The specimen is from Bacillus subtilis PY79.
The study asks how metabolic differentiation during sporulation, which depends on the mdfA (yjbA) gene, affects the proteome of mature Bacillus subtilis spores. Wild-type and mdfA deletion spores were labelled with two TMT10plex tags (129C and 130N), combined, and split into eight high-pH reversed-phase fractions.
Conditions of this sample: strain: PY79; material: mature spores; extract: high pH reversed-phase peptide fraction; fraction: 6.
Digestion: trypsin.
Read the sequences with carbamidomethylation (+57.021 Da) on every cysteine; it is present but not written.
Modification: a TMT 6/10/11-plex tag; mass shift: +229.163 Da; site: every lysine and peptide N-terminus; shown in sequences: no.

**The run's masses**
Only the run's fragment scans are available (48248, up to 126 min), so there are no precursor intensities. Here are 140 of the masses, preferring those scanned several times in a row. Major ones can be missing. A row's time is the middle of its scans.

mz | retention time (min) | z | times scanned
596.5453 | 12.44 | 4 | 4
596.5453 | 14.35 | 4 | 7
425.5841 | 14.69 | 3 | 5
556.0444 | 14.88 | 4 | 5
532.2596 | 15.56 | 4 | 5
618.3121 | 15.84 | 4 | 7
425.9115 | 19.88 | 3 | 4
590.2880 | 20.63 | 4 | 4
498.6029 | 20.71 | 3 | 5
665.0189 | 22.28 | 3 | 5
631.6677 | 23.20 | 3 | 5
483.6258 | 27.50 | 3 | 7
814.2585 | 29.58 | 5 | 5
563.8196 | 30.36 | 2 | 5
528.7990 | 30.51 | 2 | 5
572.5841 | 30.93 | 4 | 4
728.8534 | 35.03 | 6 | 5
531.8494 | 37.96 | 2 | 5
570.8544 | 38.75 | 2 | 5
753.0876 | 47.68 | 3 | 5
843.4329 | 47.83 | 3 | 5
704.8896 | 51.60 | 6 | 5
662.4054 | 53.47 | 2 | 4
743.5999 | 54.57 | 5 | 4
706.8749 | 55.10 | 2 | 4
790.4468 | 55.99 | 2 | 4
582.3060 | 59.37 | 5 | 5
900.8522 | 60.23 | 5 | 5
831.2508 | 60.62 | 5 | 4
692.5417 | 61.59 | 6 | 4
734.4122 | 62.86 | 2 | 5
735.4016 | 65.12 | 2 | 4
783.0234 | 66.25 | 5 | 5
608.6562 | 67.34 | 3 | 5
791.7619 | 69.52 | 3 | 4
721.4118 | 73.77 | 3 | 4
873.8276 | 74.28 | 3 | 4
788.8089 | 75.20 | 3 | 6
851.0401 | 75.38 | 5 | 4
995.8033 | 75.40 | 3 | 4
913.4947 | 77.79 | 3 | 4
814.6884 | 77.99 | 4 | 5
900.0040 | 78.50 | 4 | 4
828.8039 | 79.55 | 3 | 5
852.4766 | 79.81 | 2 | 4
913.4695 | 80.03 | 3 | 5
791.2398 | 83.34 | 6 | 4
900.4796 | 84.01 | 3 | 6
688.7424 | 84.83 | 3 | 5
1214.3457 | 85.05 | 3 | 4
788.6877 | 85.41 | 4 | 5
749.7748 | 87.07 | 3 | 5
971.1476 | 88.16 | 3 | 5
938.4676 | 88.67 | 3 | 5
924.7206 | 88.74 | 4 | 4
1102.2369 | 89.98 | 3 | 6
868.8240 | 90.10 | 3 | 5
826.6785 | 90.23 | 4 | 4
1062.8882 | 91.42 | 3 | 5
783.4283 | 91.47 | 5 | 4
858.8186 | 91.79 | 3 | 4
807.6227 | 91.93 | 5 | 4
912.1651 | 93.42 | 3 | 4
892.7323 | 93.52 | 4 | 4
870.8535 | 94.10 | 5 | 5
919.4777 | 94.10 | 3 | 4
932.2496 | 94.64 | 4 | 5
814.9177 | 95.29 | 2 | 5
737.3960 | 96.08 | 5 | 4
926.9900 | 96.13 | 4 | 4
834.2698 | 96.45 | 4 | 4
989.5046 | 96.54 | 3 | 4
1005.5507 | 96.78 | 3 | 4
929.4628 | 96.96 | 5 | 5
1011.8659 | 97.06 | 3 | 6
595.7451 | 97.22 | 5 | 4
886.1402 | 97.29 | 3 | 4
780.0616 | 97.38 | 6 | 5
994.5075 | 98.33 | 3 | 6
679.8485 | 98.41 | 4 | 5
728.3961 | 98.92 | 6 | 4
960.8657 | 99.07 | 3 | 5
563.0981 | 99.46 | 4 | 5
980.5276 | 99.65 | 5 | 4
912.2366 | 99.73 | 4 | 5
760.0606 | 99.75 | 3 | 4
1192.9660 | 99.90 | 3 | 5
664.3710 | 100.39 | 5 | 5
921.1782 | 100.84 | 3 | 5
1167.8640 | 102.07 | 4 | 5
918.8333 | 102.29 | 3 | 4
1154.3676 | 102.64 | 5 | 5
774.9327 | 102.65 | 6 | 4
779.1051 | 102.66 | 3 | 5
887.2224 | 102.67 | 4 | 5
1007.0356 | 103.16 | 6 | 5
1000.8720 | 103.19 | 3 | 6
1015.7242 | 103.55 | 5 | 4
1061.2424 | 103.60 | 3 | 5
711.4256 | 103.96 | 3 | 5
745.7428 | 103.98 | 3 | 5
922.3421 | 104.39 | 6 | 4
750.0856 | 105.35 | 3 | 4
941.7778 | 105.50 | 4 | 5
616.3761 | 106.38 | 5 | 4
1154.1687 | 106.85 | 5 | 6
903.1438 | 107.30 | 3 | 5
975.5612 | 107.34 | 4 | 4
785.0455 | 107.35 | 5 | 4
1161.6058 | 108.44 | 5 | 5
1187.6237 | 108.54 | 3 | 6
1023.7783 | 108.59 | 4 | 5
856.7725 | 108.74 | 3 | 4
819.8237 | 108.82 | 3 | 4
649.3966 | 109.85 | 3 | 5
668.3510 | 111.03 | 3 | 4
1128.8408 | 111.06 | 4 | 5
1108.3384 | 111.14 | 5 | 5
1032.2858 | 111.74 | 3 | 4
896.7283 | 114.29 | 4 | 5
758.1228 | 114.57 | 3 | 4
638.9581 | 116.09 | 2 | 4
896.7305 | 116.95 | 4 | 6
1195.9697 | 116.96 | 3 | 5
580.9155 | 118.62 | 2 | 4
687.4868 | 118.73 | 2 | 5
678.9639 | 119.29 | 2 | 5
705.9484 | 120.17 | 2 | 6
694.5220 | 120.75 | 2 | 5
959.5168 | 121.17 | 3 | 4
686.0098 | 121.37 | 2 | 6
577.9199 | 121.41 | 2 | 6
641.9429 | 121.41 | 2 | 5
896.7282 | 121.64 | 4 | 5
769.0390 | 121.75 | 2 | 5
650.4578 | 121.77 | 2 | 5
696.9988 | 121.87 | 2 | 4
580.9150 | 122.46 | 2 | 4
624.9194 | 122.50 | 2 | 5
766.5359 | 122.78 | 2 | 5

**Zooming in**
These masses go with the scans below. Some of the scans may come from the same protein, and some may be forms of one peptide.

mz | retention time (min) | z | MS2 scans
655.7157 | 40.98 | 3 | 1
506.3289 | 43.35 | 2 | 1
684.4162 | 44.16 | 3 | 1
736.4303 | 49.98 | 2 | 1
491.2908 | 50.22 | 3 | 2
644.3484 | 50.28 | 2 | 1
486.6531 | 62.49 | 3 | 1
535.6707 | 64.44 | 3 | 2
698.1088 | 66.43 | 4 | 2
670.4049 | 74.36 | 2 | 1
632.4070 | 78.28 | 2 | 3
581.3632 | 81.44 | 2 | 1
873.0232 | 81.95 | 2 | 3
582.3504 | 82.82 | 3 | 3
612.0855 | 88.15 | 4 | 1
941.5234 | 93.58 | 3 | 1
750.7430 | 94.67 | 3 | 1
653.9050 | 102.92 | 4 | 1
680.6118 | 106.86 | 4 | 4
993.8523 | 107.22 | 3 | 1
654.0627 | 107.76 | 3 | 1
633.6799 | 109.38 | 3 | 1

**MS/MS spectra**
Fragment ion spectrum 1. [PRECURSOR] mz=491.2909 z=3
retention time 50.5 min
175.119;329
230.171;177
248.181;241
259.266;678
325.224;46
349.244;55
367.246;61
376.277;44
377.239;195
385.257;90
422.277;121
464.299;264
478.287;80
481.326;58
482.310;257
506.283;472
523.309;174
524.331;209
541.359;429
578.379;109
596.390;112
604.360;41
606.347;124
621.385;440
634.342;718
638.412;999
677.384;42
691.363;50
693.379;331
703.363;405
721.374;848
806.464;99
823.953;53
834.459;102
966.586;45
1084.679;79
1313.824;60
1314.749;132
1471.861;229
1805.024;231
Peaks accounted for:
y1 +R: 175.119
y4 +PLR: 541.359
y5 +P: 638.412
y8 +QSI: 966.586
b1 +F: 377.239
b2 +E: 506.283
b3 +Q: 634.342
b4 +S: 721.374
b5 +I: 834.459
y4-NH3: 524.331
y5-NH3: 621.385
b4-H2O: 703.363
a1: 349.244
a2: 478.287
a3: 606.347
a4: 693.379
a5: 806.464
prec: 1471.861
int. PLR: 367.246
int. PPLR: 464.299
tag ion: 230.171
Top candidate: FEQSIPPLRR (firm)
Protein: Uncharacterized FAD-linked oxidoreductase YgaK (ygaK, Q796Y5)

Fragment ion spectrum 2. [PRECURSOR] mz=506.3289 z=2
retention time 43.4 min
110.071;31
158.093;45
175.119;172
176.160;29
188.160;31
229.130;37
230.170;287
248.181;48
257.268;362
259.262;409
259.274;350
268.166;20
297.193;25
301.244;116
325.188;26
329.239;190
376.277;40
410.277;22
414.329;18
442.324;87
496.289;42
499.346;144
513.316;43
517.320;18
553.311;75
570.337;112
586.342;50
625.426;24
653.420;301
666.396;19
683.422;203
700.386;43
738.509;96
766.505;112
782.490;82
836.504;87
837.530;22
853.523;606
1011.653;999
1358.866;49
Peaks accounted for:
y1 +R: 175.119
y5: 513.316
y6 +G: 570.337
y7 +I: 683.422
b1 +V: 329.239
b2 +I: 442.324
b3 +G: 499.346
b5 +PG: 653.420
b6 +L: 766.505
y1-NH3: 158.093
y2-NH3: 229.130
y5-NH3: 496.289
y6-NH3: 553.311
y7-NH3: 666.396
a1: 301.244
a2: 414.329
a5: 625.426
a6: 738.509
prec: 1011.653
int. IGP: 268.166
int. IGPG: 325.188
tag ion: 230.170
Top candidate: VIGPGLAR (firm)
Protein: Putative sugar phosphate isomerase YwlF (ywlF, P39156)

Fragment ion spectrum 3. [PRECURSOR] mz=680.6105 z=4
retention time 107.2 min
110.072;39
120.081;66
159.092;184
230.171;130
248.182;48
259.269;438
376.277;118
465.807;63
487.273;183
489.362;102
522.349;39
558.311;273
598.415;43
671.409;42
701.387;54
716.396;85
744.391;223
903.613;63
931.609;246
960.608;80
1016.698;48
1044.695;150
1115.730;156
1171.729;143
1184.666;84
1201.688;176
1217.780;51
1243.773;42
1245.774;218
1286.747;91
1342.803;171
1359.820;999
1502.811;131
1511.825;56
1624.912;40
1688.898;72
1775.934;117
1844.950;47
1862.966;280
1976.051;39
Peaks accounted for:
y7: 1171.729
y8 +D: 1286.747
y9(2+) +D: 701.387
y10 +T: 1502.811
y11 +W: 1688.898
y12 +S: 1775.934
y13 +S: 1862.966
y14 +I: 1976.051
b3 +AAD: 487.273
b4 +A: 558.311
b5 +W: 744.391
y13-H2O: 1844.950
a5: 716.396
Imm-H: 110.072
Imm-F: 120.081
Imm-W: 159.092
tag ion: 230.171
Top candidate: AADAWISSWTDDKLHELFR (firm)
Protein: UPF0754 membrane protein YheB (yheB, O07543)

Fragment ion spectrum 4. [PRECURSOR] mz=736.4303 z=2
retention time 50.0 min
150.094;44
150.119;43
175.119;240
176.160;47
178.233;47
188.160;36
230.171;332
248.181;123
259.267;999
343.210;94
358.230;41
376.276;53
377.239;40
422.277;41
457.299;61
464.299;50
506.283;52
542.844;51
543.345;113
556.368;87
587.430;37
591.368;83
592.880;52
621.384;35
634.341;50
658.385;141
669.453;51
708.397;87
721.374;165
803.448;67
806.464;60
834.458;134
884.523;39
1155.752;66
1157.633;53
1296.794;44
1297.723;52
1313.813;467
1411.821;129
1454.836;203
Same neutral mass as scan 1, in a different charge state and at about the same time. Recurring here: scan 1's b1, b2, b3, b4, b5 and y1.
Peaks accounted for:
y1 +R: 175.119
b1 +F: 377.239
b2 +E: 506.283
b3 +Q: 634.341
b4 +S: 721.374
b5 +I: 834.458
y5-NH3: 621.384
a5: 806.464
tag ion: 230.171
Top candidate: FEQSIPPLRR (firm)
Protein: Uncharacterized FAD-linked oxidoreductase YgaK (ygaK, Q796Y5)

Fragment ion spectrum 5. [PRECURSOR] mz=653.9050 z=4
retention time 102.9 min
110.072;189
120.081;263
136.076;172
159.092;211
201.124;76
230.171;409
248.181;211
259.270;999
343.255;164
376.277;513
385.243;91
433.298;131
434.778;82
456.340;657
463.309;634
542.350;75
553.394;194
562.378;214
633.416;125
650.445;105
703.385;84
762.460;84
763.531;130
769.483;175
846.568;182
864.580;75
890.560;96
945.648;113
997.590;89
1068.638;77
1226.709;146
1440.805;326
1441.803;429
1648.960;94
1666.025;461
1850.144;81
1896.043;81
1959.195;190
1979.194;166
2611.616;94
Peaks accounted for:
y1 +K: 376.277
y2 +S: 463.309
y3 +V: 562.378
y4 +A: 633.416
y5 +E: 762.460
y11: 1648.960
b1 +L: 343.255
b2 +L: 456.340
b3 +P: 553.394
b4 +P: 650.445
b5 +L: 763.531
b6 +T: 864.580
b11: 1666.025
b13 +IA: 1850.144
b14 +E: 1979.194
b6-H2O: 846.568
int. TV: 201.124
int. TKDE: 703.385
tag ion: 230.171
Top candidate: LLPPLTVTKDEIAEAVSK via the M+1 peak (firm)
Protein: Acetylornithine aminotransferase (argD, P36839)

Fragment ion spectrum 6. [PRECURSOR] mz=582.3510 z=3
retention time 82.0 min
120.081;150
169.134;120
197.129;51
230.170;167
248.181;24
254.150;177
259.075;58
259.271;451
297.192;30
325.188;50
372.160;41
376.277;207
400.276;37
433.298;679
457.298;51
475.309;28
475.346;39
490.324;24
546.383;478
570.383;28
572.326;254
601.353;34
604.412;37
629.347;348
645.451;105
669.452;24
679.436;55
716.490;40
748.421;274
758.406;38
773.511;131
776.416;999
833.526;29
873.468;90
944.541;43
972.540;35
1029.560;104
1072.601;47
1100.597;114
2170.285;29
Peaks accounted for:
y1 +K: 376.277
y2 +G: 433.298
y3 +I: 546.383
y4 +V: 645.451
y5 +A: 716.490
y6 +G: 773.511
b2 +GL: 400.276
b3 +G: 457.298
b4 +N(+0.98): 572.326
b5 +G: 629.347
b6 +F: 776.416
b7 +P: 873.468
b8 +V: 972.540
b9 +G: 1029.560
b10 +A: 1100.597
b6-H2O: 758.406
a5: 601.353
a6: 748.421
a8: 944.541
a10: 1072.601
int. PV-CO: 169.134
int. PV: 197.129
int. PVG: 254.150
int. PVGA: 325.188
Imm-F: 120.081
tag ion: 230.170
Top candidate: GLGN(+0.98)GFPVGAVIGK (firm)
Protein: Acetylornithine aminotransferase (argD, P36839)

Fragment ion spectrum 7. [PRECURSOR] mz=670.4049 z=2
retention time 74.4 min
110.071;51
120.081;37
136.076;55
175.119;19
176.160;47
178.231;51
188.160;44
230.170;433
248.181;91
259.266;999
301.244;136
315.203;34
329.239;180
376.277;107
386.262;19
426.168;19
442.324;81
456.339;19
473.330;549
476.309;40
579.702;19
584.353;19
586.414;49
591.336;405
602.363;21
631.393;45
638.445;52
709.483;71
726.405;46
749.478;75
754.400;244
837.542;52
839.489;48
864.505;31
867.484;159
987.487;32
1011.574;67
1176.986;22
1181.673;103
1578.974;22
Peaks accounted for:
y1 +K: 376.277
y2 +P: 473.330
y3 +L: 586.414
y4 +Y: 749.478
y5 +D: 864.505
y6 +F: 1011.574
b1 +V: 329.239
b2 +F: 476.309
b3 +D: 591.336
b4 +Y: 754.400
b5 +L: 867.484
a1: 301.244
a4: 726.405
a5: 839.489
int. FDY: 426.168
Imm-F: 120.081
Imm-Y: 136.076
tag ion: 230.170
Top candidate: VFDYLPK (firm)
Protein: Probable glucose-1-phosphate cytidylyltransferase (yfnH, O06486)

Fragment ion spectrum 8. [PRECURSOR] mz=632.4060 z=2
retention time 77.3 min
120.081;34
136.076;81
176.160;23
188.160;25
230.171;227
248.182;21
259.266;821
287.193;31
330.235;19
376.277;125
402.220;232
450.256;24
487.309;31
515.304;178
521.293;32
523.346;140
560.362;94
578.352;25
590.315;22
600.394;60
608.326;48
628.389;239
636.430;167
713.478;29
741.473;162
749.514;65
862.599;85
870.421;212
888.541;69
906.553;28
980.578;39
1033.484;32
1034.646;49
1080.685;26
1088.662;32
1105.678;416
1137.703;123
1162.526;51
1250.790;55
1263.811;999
Peaks accounted for:
y1 +K: 376.277
y2 +F: 523.346
y3 +L: 636.430
y4 +I: 749.514
y5 +L: 862.599
b1 +G: 287.193
b2 +D: 402.220
b3 +L: 515.304
b4 +I: 628.389
b5 +L: 741.473
b6 +F: 888.541
a3: 487.309
a4: 600.394
a5: 713.478
prec: 1263.811
Imm-F: 120.081
tag ion: 230.171
Top candidate: GDLILFK (firm)
Protein: UDP-N-acetylmuramoyl-tripeptide--D-alanyl-D-alanine ligase (murF, P96613)

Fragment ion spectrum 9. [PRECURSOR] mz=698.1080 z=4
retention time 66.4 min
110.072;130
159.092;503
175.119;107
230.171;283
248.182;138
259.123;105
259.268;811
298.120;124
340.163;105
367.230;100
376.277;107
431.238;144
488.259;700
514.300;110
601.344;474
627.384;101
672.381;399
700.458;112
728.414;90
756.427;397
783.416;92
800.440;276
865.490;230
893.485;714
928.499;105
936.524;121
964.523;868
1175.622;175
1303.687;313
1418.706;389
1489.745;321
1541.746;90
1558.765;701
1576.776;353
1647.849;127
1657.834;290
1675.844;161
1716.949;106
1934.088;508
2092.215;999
Peaks accounted for:
y1 +R: 175.119
y5: 431.238
y6 +G: 488.259
y7 +L: 601.344
y8 +A: 672.381
y9 +Q: 800.440
y10 +Q: 928.499
b1 +H: 367.230
b2 +F: 514.300
b3 +L: 627.384
b4 +E: 756.427
b5 +H: 893.485
b6 +A: 964.523
b8 +PN: 1175.622
b9 +Q: 1303.687
b10 +N(+0.98): 1418.706
b11 +A: 1489.745
b12 +S: 1576.776
b13 +V: 1675.844
y9-NH3: 783.416
b12-H2O: 1558.765
b13-H2O: 1657.834
a5: 865.490
a6: 936.524
a13: 1647.849
int. PNQ: 340.163
Imm-H: 110.072
Imm-W: 159.092
tag ion: 230.171
Top candidate: HFLEHAPNQN(+0.98)ASVWQQALGGAAGR (good) or HFLEHAPNQ(+0.98)NASVWQQALGGAAGR (speculative)
The peaks do not settle the modification site.
Protein: Uncharacterized FAD-linked oxidoreductase YgaK (ygaK, Q796Y5)

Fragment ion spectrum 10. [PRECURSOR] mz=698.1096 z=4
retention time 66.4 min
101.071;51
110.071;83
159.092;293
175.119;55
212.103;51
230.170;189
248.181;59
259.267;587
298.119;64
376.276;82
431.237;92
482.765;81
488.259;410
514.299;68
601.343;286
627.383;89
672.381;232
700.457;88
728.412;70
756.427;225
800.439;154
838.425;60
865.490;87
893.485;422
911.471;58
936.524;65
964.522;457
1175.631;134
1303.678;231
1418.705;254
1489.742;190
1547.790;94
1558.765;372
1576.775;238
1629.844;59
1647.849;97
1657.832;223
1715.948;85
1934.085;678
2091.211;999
The same precursor as scan 9 and at about the same time. The peaks in common include scan 9's b11, b12, y1, y5, y6, y7, y8 and y9.
Peaks accounted for:
y1 +R: 175.119
y5: 431.237
y6 +G: 488.259
y7 +L: 601.343
y8 +A: 672.381
y9 +Q: 800.439
b2 +HF: 514.299
b3 +L: 627.383
b4 +E: 756.427
b5 +H: 893.485
b6 +A: 964.522
b6(2+): 482.765
b9 +PNQ: 1303.678
b10 +N(+0.98): 1418.705
b11 +A: 1489.742
b12 +S: 1576.775
b13(2+) +V: 838.425
y10-NH3: 911.471
b12-H2O: 1558.765
b13-H2O: 1657.832
a5: 865.490
a6: 936.524
int. PN: 212.103
Imm-Q: 101.071
Imm-H: 110.071
Imm-W: 159.092
tag ion: 230.170
Top candidate: HFLEHAPNQN(+0.98)ASVWQQALGGAAGR (good) or HFLEHAPN(+0.98)QNASVWQQALGGAAGR (speculative)
The peaks do not settle the modification site.
Protein: Uncharacterized FAD-linked oxidoreductase YgaK (ygaK, Q796Y5)

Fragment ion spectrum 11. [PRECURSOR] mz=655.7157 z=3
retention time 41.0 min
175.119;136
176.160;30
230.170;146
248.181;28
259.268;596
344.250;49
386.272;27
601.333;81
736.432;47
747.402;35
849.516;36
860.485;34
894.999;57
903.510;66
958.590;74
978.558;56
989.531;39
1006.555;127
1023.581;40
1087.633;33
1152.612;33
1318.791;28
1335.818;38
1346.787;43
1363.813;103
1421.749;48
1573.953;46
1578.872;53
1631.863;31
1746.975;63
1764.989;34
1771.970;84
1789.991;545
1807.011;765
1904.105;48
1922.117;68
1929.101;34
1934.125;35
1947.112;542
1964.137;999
Peaks accounted for:
y1 +R: 175.119
y5: 601.333
y6 +K: 958.590
y7 +E: 1087.633
y12: 1578.872
b1 +R: 386.272
b7: 1006.555
b8 +K: 1363.813
b10 +PL: 1573.953
b5-NH3: 747.402
b6-NH3: 860.485
b7-NH3: 989.531
b8-NH3: 1346.787
a7: 978.558
a8: 1335.818
prec: 1964.137
tag ion: 230.170
Top candidate: RSGSFIEKPLSER via the M+1 peak (firm)
Protein: Uncharacterized FAD-linked oxidoreductase YgaK (ygaK, Q796Y5)

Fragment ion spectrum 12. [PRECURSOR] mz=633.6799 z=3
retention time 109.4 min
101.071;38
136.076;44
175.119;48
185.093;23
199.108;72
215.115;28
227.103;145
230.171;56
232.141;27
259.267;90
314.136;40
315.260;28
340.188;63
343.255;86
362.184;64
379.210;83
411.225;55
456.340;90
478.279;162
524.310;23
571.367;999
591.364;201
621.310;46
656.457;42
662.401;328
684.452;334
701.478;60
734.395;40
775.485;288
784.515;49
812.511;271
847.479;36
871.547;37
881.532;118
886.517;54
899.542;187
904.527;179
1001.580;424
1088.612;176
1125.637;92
Peaks accounted for:
y1 +R: 175.119
b3 +EFD: 621.310
b4 +L: 734.395
b5 +L: 847.479
a2: 478.279
Imm-Q: 101.071
Imm-Y: 136.076
tag ion: 230.171
Top candidate: EFDLLYYLVQNPR (good)
Protein: Uncharacterized transcriptional regulatory protein YclJ (yclJ, P94413)
Another precursor seems to contribute: LLDIQSPELAIVFGR/3 at m/z 634.04, with y2 232.141, y3 379.210, b2 456.340, b3 571.367, y5 591.364, y6 662.401, b4 684.452, y7 775.485, b5 812.511, b6 899.542, y8 904.527, y9 1001.580, y10 1088.612, b8 1125.637

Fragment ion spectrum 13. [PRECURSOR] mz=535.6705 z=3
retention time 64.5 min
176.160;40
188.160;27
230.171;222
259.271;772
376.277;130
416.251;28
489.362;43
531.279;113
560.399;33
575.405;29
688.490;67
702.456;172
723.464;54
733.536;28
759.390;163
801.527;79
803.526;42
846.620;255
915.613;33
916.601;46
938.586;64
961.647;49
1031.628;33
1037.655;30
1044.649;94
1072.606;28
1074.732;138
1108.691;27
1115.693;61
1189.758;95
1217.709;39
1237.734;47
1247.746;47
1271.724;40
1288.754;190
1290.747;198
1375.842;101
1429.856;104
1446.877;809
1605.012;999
Peaks accounted for:
y1 +K: 376.277
y2 +K: 733.536
y3 +I: 846.620
y4 +D: 961.647
y5 +I: 1074.732
y6 +D: 1189.758
b1 +W: 416.251
b2 +D: 531.279
b4 +ID: 759.390
prec: 1605.012
tag ion: 230.171
Top candidate: WDIDIKK (tentative) or WDIDLKK (tentative)
The sequence fits with Ile and with Leu.
Protein: Acetylornithine aminotransferase (argD, P36839)

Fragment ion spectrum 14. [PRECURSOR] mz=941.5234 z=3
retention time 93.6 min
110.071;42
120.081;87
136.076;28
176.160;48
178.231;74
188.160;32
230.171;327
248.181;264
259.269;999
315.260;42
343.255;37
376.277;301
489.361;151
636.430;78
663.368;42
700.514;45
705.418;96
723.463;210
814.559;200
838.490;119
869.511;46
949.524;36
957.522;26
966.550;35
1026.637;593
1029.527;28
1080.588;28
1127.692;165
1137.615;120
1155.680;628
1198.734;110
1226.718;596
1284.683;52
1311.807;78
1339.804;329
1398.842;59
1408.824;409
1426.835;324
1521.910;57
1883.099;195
Peaks accounted for: none made
Top candidate: no reliable match
Seems to contain ions of: LKNPDEALSLFGNQDSFLK/3 at m/z 941.87, with y1 376.277, y2 489.361, y3 636.430, b2 700.514, y4 723.463, b3 814.559, y5 838.490, y6 966.550, b5 1026.637, y7 1080.588, y8 1137.615, b6 1155.680, b7 1226.718, y9 1284.683, b8 1339.804, b9 1426.835

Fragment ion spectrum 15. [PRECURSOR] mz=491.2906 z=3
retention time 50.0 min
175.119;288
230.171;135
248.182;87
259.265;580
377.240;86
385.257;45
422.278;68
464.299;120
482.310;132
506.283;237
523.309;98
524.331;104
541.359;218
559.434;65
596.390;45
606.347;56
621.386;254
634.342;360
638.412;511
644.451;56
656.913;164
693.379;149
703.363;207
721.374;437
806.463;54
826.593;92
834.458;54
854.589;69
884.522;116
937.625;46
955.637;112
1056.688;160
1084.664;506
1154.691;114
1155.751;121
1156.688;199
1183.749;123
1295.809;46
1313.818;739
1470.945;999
The same precursor as scan 1. The peaks in common include scan 1's b1, b2, b3, b4, b5, y1, y4 and y5.
Peaks accounted for:
y1 +R: 175.119
y4 +PLR: 541.359
y5 +P: 638.412
b1 +F: 377.240
b2 +E: 506.283
b3 +Q: 634.342
b4 +S: 721.374
b5 +I: 834.458
y4-NH3: 524.331
y5-NH3: 621.386
b4-H2O: 703.363
a3: 606.347
a4: 693.379
a5: 806.463
int. PPLR: 464.299
tag ion: 230.171
Top candidate: FEQSIPPLRR (firm)
Protein: Uncharacterized FAD-linked oxidoreductase YgaK (ygaK, Q796Y5)
Another precursor seems to contribute: KGPITEVLR/3 at m/z 490.98, with b2 644.451, b4 854.589, y8 884.522, b5 955.637, b7 1183.749

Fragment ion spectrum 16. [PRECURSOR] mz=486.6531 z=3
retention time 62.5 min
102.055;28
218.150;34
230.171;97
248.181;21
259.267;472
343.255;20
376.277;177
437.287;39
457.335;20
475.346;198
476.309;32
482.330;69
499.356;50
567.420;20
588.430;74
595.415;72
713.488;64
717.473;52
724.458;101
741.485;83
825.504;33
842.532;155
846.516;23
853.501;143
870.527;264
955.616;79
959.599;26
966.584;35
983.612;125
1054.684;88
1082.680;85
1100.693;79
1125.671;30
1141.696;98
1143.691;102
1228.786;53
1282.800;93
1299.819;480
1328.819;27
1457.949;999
Peaks accounted for:
y1 +K: 376.277
y2 +V: 475.346
y3 +I: 588.430
y4 +E: 717.473
y5 +E: 846.516
y6 +L: 959.599
b1 +L: 343.255
b2 +R: 499.356
b4 +LE: 741.485
b5 +E: 870.527
b6 +I: 983.612
b7 +V: 1082.680
y2-H2O: 457.335
b2-NH3: 482.330
b3-NH3: 595.415
b4-NH3: 724.458
b5-NH3: 853.501
b6-NH3: 966.584
a4: 713.488
a5: 842.532
a6: 955.616
a7: 1054.684
prec: 1457.949
Imm-E: 102.055
tag ion: 230.171
Top candidate: LRLEEIVK (firm)
Protein: UPF0754 membrane protein YheB (yheB, O07543)

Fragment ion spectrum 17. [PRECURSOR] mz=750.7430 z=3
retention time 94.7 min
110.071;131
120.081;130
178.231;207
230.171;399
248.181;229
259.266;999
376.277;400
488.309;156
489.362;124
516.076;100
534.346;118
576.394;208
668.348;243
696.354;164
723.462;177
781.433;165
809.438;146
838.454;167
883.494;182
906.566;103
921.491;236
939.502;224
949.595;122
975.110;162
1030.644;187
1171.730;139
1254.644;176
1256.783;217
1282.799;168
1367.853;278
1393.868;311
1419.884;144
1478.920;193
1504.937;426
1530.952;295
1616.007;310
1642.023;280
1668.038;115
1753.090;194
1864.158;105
Peaks accounted for:
y1 +K: 376.277
y2 +L: 489.362
y3 +S: 576.394
y4 +F: 723.462
y5 +C: 883.494
b4: 668.348
b5 +L: 781.433
b6 +G: 838.454
b7 +T: 939.502
b10 +ISD: 1254.644
b7-H2O: 921.491
Imm-F: 120.081
tag ion: 230.171
Top candidate: TSSYLGTISDICFSLK (firm)
Protein: Uncharacterized protein YrrD (yrrD, O34402)

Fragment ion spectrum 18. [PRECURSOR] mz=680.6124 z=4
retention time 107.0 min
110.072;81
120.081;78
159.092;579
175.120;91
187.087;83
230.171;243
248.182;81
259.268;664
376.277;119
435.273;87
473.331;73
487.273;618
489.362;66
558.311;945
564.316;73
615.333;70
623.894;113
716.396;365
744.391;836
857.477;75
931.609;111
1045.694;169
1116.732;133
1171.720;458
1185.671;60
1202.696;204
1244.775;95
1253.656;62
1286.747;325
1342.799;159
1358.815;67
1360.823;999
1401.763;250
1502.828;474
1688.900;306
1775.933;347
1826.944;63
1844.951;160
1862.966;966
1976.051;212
The same precursor as scan 3 and at about the same time. Recurring here: that scan's b5, y7, y8, y10, y11, y12, y13 and y14.
Peaks accounted for:
y1 +R: 175.120
y3 +LF: 435.273
y4 +E: 564.316
y7 +KLH: 1171.720
y8 +D: 1286.747
y9 +D: 1401.763
y10 +T: 1502.828
y11 +W: 1688.900
y12 +S: 1775.933
y13 +S: 1862.966
y14 +I: 1976.051
b3 +AAD: 487.273
b4 +A: 558.311
b5 +W: 744.391
b6 +I: 857.477
y13-H2O: 1844.951
a5: 716.396
Imm-H: 110.072
Imm-F: 120.081
Imm-W: 159.092
tag ion: 230.171
Top candidate: AADAWISSWTDDKLHELFR (firm)
Protein: UPF0754 membrane protein YheB (yheB, O07543)

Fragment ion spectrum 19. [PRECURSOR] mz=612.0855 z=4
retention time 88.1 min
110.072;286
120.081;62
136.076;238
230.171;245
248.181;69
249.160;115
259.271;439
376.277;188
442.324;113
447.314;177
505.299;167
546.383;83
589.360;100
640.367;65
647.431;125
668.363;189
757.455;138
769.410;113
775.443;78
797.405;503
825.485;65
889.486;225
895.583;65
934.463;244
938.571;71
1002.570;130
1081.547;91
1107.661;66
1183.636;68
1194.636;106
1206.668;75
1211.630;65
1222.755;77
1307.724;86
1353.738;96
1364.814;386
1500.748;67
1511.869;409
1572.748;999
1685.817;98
Peaks accounted for:
y1 +K: 376.277
y2 +A: 447.314
y3 +V: 546.383
y4 +T: 647.431
y8: 1107.661
y12: 1511.869
y14(2+) +EH: 889.486
b3 +GFA: 505.299
b4 +Y: 668.363
b5 +E: 797.405
b6 +H: 934.463
b13: 1685.817
a4: 640.367
a5: 769.410
Imm-H: 110.072
Imm-F: 120.081
Imm-Y: 136.076
tag ion: 230.171
Top candidate: GFAYEHFGLSPDIITVAK + a sodium ion in place of a proton (+21.982 Da) (site open) (good)
Protein: Acetylornithine aminotransferase (argD, P36839)

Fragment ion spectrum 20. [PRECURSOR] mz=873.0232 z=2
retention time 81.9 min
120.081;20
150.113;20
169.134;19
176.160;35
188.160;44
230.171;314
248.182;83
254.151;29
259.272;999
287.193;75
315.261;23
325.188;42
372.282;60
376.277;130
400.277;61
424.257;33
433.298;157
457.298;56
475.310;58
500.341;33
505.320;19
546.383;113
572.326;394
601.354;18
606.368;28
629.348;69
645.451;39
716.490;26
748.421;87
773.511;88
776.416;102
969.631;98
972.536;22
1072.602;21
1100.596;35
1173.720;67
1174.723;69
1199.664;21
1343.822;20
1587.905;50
The same neutral mass as scan 6, at another charge and at about the same time. The peaks in common include that scan's b8, b10, y1, y2, y3, y4, y5 and y6.
Peaks accounted for:
y1 +K: 376.277
y2 +G: 433.298
y3 +I: 546.383
y4 +V: 645.451
y5 +A: 716.490
y6 +G: 773.511
y8 +PV: 969.631
y10 +GF: 1173.720
b1 +G: 287.193
b2 +L: 400.277
b3 +G: 457.298
b4 +N(+0.98): 572.326
b5 +G: 629.348
b6 +F: 776.416
b8 +PV: 972.536
b10 +GA: 1100.596
b11 +V: 1199.664
a2: 372.282
a5: 601.354
a6: 748.421
a10: 1072.602
int. PVG: 254.151
int. PVGA: 325.188
int. PVGAV: 424.257
Imm-F: 120.081
tag ion: 230.171
y10 iso1: 1174.723
Top candidate: GLGN(+0.98)GFPVGAVIGK (firm)
Protein: Acetylornithine aminotransferase (argD, P36839)

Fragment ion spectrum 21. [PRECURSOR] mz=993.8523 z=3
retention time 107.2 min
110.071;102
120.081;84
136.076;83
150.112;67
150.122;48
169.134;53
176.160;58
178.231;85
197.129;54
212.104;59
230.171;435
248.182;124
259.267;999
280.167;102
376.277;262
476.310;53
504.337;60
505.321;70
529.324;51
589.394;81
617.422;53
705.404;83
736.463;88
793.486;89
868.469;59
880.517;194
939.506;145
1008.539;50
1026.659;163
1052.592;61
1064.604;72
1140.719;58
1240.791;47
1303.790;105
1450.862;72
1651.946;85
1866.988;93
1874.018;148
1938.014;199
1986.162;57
Peaks accounted for:
y1 +K: 376.277
y2 +E: 505.321
y4 +AE: 705.404
y5 +Y: 868.469
y6 +A: 939.506
y7 +I: 1052.592
b2 +VF: 476.310
b3 +L: 589.394
b4 +F: 736.463
b5 +G: 793.486
b6 +S: 880.517
b8 +PS: 1064.604
Imm-F: 120.081
Imm-Y: 136.076
tag ion: 230.171
Top candidate: VFLFGSPSYTN(+0.98)IGDQAIAYAEEK (tentative) or VFLFGSPSYTNIGDQAIAYAEEK via the M+1 peak (speculative) or VFLFGSPSYTNIGDQ(+0.98)AIAYAEEK (speculative)
The 1 Da shift has two readings: isotope or deamidation.
Protein: General stress protein 30 (yxaB, P42101)

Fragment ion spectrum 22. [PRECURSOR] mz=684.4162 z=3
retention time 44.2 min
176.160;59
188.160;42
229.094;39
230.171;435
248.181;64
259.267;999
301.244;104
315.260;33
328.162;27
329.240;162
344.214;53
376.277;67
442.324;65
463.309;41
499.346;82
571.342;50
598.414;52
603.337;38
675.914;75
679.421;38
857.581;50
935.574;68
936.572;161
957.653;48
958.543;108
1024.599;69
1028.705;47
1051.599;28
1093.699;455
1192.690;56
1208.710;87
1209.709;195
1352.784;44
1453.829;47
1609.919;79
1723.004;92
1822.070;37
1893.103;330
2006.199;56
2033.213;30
Peaks accounted for:
y1 +K: 376.277
y4 +TTT: 679.421
y6 +GK: 1093.699
y9 +GSN(+0.98): 1352.784
y10 +T: 1453.829
y12 +GV: 1609.919
y13 +I: 1723.004
b1 +V: 329.240
b2 +I: 442.324
b3 +G: 499.346
b4 +V: 598.414
b8: 958.543
a1: 301.244
tag ion: 230.171
Top candidate: VIGVTGSN(+0.98)GKTTTK (firm)
Protein: UDP-N-acetylmuramoyl-tripeptide--D-alanyl-D-alanine ligase (murF, P96613)

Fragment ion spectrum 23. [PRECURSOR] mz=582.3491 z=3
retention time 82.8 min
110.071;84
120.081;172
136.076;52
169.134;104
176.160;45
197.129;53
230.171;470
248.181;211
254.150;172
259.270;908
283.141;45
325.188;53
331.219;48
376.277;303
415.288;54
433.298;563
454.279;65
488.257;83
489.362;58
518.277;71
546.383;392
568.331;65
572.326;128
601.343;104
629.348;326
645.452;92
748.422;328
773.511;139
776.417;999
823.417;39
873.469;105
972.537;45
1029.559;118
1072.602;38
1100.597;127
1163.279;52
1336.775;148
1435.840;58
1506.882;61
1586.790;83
Same precursor as scan 6. Recurring here: scan 6's b8, b9, b10, y1, y2, y3, y4 and y6.
Peaks accounted for:
y1 +K: 376.277
y2 +G: 433.298
y3 +I: 546.383
y4 +V: 645.452
y6 +GA: 773.511
b4: 572.326
b5 +G: 629.348
b6 +F: 776.417
b7 +P: 873.469
b8 +V: 972.537
b9 +G: 1029.559
b10 +A: 1100.597
y2-H2O: 415.288
a6: 748.422
a10: 1072.602
int. PV-CO: 169.134
int. PV: 197.129
int. PVG: 254.150
int. PVGA: 325.188
Imm-F: 120.081
tag ion: 230.171
Top candidate: GLGN(+0.98)GFPVGAVIGK (good)
Protein: Acetylornithine aminotransferase (argD, P36839)

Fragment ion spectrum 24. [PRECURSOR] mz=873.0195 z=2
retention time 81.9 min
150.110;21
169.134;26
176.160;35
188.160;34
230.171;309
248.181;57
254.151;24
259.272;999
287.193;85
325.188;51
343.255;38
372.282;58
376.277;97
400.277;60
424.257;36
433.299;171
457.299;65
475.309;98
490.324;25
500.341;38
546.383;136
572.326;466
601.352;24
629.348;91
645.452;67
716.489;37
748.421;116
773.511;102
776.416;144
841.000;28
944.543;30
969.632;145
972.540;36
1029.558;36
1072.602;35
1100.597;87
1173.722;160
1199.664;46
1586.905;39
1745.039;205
The same neutral mass as scan 23, at another charge. Shared peaks include scan 23's b8, b9, b10, y1, y2, y3, y4 and y6.
Peaks accounted for:
y1 +K: 376.277
y2 +G: 433.299
y3 +I: 546.383
y4 +V: 645.452
y5 +A: 716.489
y6 +G: 773.511
y8 +PV: 969.632
y10 +GF: 1173.722
b1 +G: 287.193
b2 +L: 400.277
b3 +G: 457.299
b4 +N(+0.98): 572.326
b5 +G: 629.348
b6 +F: 776.416
b8 +PV: 972.540
b9 +G: 1029.558
b10 +A: 1100.597
b11 +V: 1199.664
a2: 372.282
a5: 601.352
a6: 748.421
a8: 944.543
a10: 1072.602
prec: 1745.039
int. PVG: 254.151
int. PVGA: 325.188
int. PVGAV: 424.257
tag ion: 230.171
Top candidate: GLGN(+0.98)GFPVGAVIGK (firm)
Protein: Acetylornithine aminotransferase (argD, P36839)

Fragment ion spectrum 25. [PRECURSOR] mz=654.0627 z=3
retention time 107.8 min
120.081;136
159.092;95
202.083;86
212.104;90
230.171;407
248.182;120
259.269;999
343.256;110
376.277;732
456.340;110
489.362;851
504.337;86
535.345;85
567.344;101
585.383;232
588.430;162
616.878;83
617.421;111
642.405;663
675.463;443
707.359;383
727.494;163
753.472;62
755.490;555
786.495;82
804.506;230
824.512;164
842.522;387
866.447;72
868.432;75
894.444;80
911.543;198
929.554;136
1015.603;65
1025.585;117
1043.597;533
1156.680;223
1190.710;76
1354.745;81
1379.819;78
Peaks accounted for:
y1 +K: 376.277
y2 +L: 489.362
y3 +V: 588.430
y4 +S: 675.463
y5 +E: 804.506
b1 +L: 343.256
b2 +L: 456.340
b3 +E: 585.383
b4 +G: 642.405
b5 +I: 755.490
b6 +S: 842.522
b7 +S: 929.554
b8 +N: 1043.597
b9 +L: 1156.680
y5-H2O: 786.495
b6-H2O: 824.512
b7-H2O: 911.543
b8-H2O: 1025.585
b11-H2O: 1354.745
a5: 727.494
a8: 1015.603
int. SN: 202.083
tag ion: 230.171
Top candidate: LLEGISSNLESVLK (firm)
Protein: UPF0754 membrane protein YheB (yheB, O07543)

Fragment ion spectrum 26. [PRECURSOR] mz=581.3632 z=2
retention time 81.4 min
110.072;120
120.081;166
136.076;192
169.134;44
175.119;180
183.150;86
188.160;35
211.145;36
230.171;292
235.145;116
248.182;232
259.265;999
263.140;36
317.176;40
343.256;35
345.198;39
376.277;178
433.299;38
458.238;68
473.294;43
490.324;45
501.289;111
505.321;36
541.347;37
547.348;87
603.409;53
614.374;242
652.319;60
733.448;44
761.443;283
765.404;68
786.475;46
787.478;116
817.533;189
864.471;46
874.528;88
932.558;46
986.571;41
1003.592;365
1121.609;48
Peaks accounted for:
y1 +R: 175.119
y7: 817.533
b1 +D: 345.198
b3 +GV: 501.289
b4 +L: 614.374
b5 +F: 761.443
b6 +I: 874.528
a3: 473.294
a5: 733.448
Imm-F: 120.081
tag ion: 230.171
Top candidate: DGVLFILR (firm)
Protein: General stress protein 30 (yxaB, P42101)

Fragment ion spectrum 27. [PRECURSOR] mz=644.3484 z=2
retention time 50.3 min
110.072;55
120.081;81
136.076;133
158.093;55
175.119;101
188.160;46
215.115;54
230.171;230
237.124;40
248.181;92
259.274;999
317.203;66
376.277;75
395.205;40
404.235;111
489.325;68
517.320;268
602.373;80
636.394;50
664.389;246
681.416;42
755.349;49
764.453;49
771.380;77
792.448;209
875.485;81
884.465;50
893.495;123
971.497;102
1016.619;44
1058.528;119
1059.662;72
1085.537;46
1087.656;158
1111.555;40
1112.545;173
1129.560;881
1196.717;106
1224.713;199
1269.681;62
Peaks accounted for:
y1 +R: 175.119
y3 +YG: 395.205
y6 +FQT: 771.380
y7 +L: 884.465
y8 +S: 971.497
b1 +S: 317.203
b2 +S: 404.235
b3 +L: 517.320
b4 +F: 664.389
b5 +Q: 792.448
b6 +T: 893.495
y1-NH3: 158.093
y2-NH3: 215.115
b6-H2O: 875.485
a3: 489.325
a4: 636.394
a5: 764.453
Imm-F: 120.081
Imm-Y: 136.076
tag ion: 230.171
Top candidate: SSLFQTYGR (firm)
Protein: Acetylornithine aminotransferase (argD, P36839)

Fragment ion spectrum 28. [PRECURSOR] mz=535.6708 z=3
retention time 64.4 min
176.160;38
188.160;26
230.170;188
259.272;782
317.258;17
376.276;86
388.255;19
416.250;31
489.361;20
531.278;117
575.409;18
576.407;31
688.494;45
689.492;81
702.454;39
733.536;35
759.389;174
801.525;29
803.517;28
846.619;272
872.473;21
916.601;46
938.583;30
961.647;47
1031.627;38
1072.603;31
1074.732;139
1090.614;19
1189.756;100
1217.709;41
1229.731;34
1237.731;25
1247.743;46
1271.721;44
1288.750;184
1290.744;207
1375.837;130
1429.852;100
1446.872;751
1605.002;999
Peaks accounted for:
y1 +K: 376.276
y2 +K: 733.536
y3 +I: 846.619
y4 +D: 961.647
y5 +I: 1074.732
y6 +D: 1189.756
b1 +W: 416.250
b2 +D: 531.278
b4 +ID: 759.389
b5 +I: 872.473
b6 +K: 1229.731
a1: 388.255
prec: 1605.002
tag ion: 230.170
Top candidate: WDIDIKK (tentative) or WDIDLKK (tentative)
The sequence fits with Ile and with Leu.
Protein: Acetylornithine aminotransferase (argD, P36839)

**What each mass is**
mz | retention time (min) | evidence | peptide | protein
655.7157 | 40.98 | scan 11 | RSGSFIEKPLSER via the M+1 peak | ygaK
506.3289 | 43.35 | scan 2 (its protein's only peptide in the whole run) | VIGPGLAR | ywlF (rests on one peptide)
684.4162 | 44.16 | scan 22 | VIGVTGSN(+0.98)GKTTTK | murF
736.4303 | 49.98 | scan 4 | FEQSIPPLRR | ygaK
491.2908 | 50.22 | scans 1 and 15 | FEQSIPPLRR | ygaK
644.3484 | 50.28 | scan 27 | SSLFQTYGR | argD
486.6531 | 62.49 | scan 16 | LRLEEIVK | yheB
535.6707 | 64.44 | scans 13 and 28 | WDIDIKK (I or L uncertain) | argD
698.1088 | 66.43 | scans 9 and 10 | HFLEHAPNQN(+0.98)ASVWQQALGGAAGR (site uncertain) | ygaK
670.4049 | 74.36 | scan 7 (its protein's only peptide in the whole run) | VFDYLPK | yfnH (rests on one peptide)
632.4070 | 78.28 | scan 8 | GDLILFK | murF
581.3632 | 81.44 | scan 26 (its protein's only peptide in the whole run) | DGVLFILR | yxaB (rests on one peptide)
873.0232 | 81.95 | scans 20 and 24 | GLGN(+0.98)GFPVGAVIGK | argD
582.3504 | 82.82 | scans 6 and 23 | GLGN(+0.98)GFPVGAVIGK | argD
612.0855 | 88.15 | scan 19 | GFAYEHFGLSPDIITVAK and a sodium ion in place of a proton (+21.982 Da), position not fixed by the fragments | argD
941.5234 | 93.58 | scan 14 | unlabelled | -
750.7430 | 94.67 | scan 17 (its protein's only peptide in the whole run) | TSSYLGTISDICFSLK | yrrD (rests on one peptide)
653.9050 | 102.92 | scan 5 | LLPPLTVTKDEIAEAVSK via the M+1 peak | argD
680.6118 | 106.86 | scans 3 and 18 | AADAWISSWTDDKLHELFR | yheB
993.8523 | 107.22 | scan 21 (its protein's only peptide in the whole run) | VFLFGSPSYTN(+0.98)IGDQAIAYAEEK (uncertain) | yxaB (rests on one peptide)
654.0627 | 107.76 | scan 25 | LLEGISSNLESVLK | yheB
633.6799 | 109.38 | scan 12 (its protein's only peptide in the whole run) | EFDLLYYLVQNPR | yclJ (rests on one peptide)

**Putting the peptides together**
- Scans 1, 4, 9, 10, 11 and 15: 3 peptides of Uncharacterized FAD-linked oxidoreductase YgaK (ygaK, Q796Y5). These scans cover residues 307-319, 326-349 and 438-447 of its 451 residues.
- Scans 3, 16, 18 and 25: 3 peptides of UPF0754 membrane protein YheB (yheB, O07543). These scans cover residues 121-139, 307-320 and 322-329 of its 377 residues.
- Scans 5, 6, 13, 19, 20, 23, 24, 27 and 28: 5 peptides of Acetylornithine aminotransferase (argD, P36839). These scans cover residues 2-17, 220-251 and 355-372 of its 385 residues.
- Scans 8 and 22: 2 peptides of UDP-N-acetylmuramoyl-tripeptide--D-alanyl-D-alanine ligase (murF, P96613). These scans cover residues 108-121 and 431-437 of its 457 residues.
- Scans 21 and 26: 2 peptides of General stress protein 30 (yxaB, P42101). These scans cover residues 31-53 and 193-200 of its 343 residues.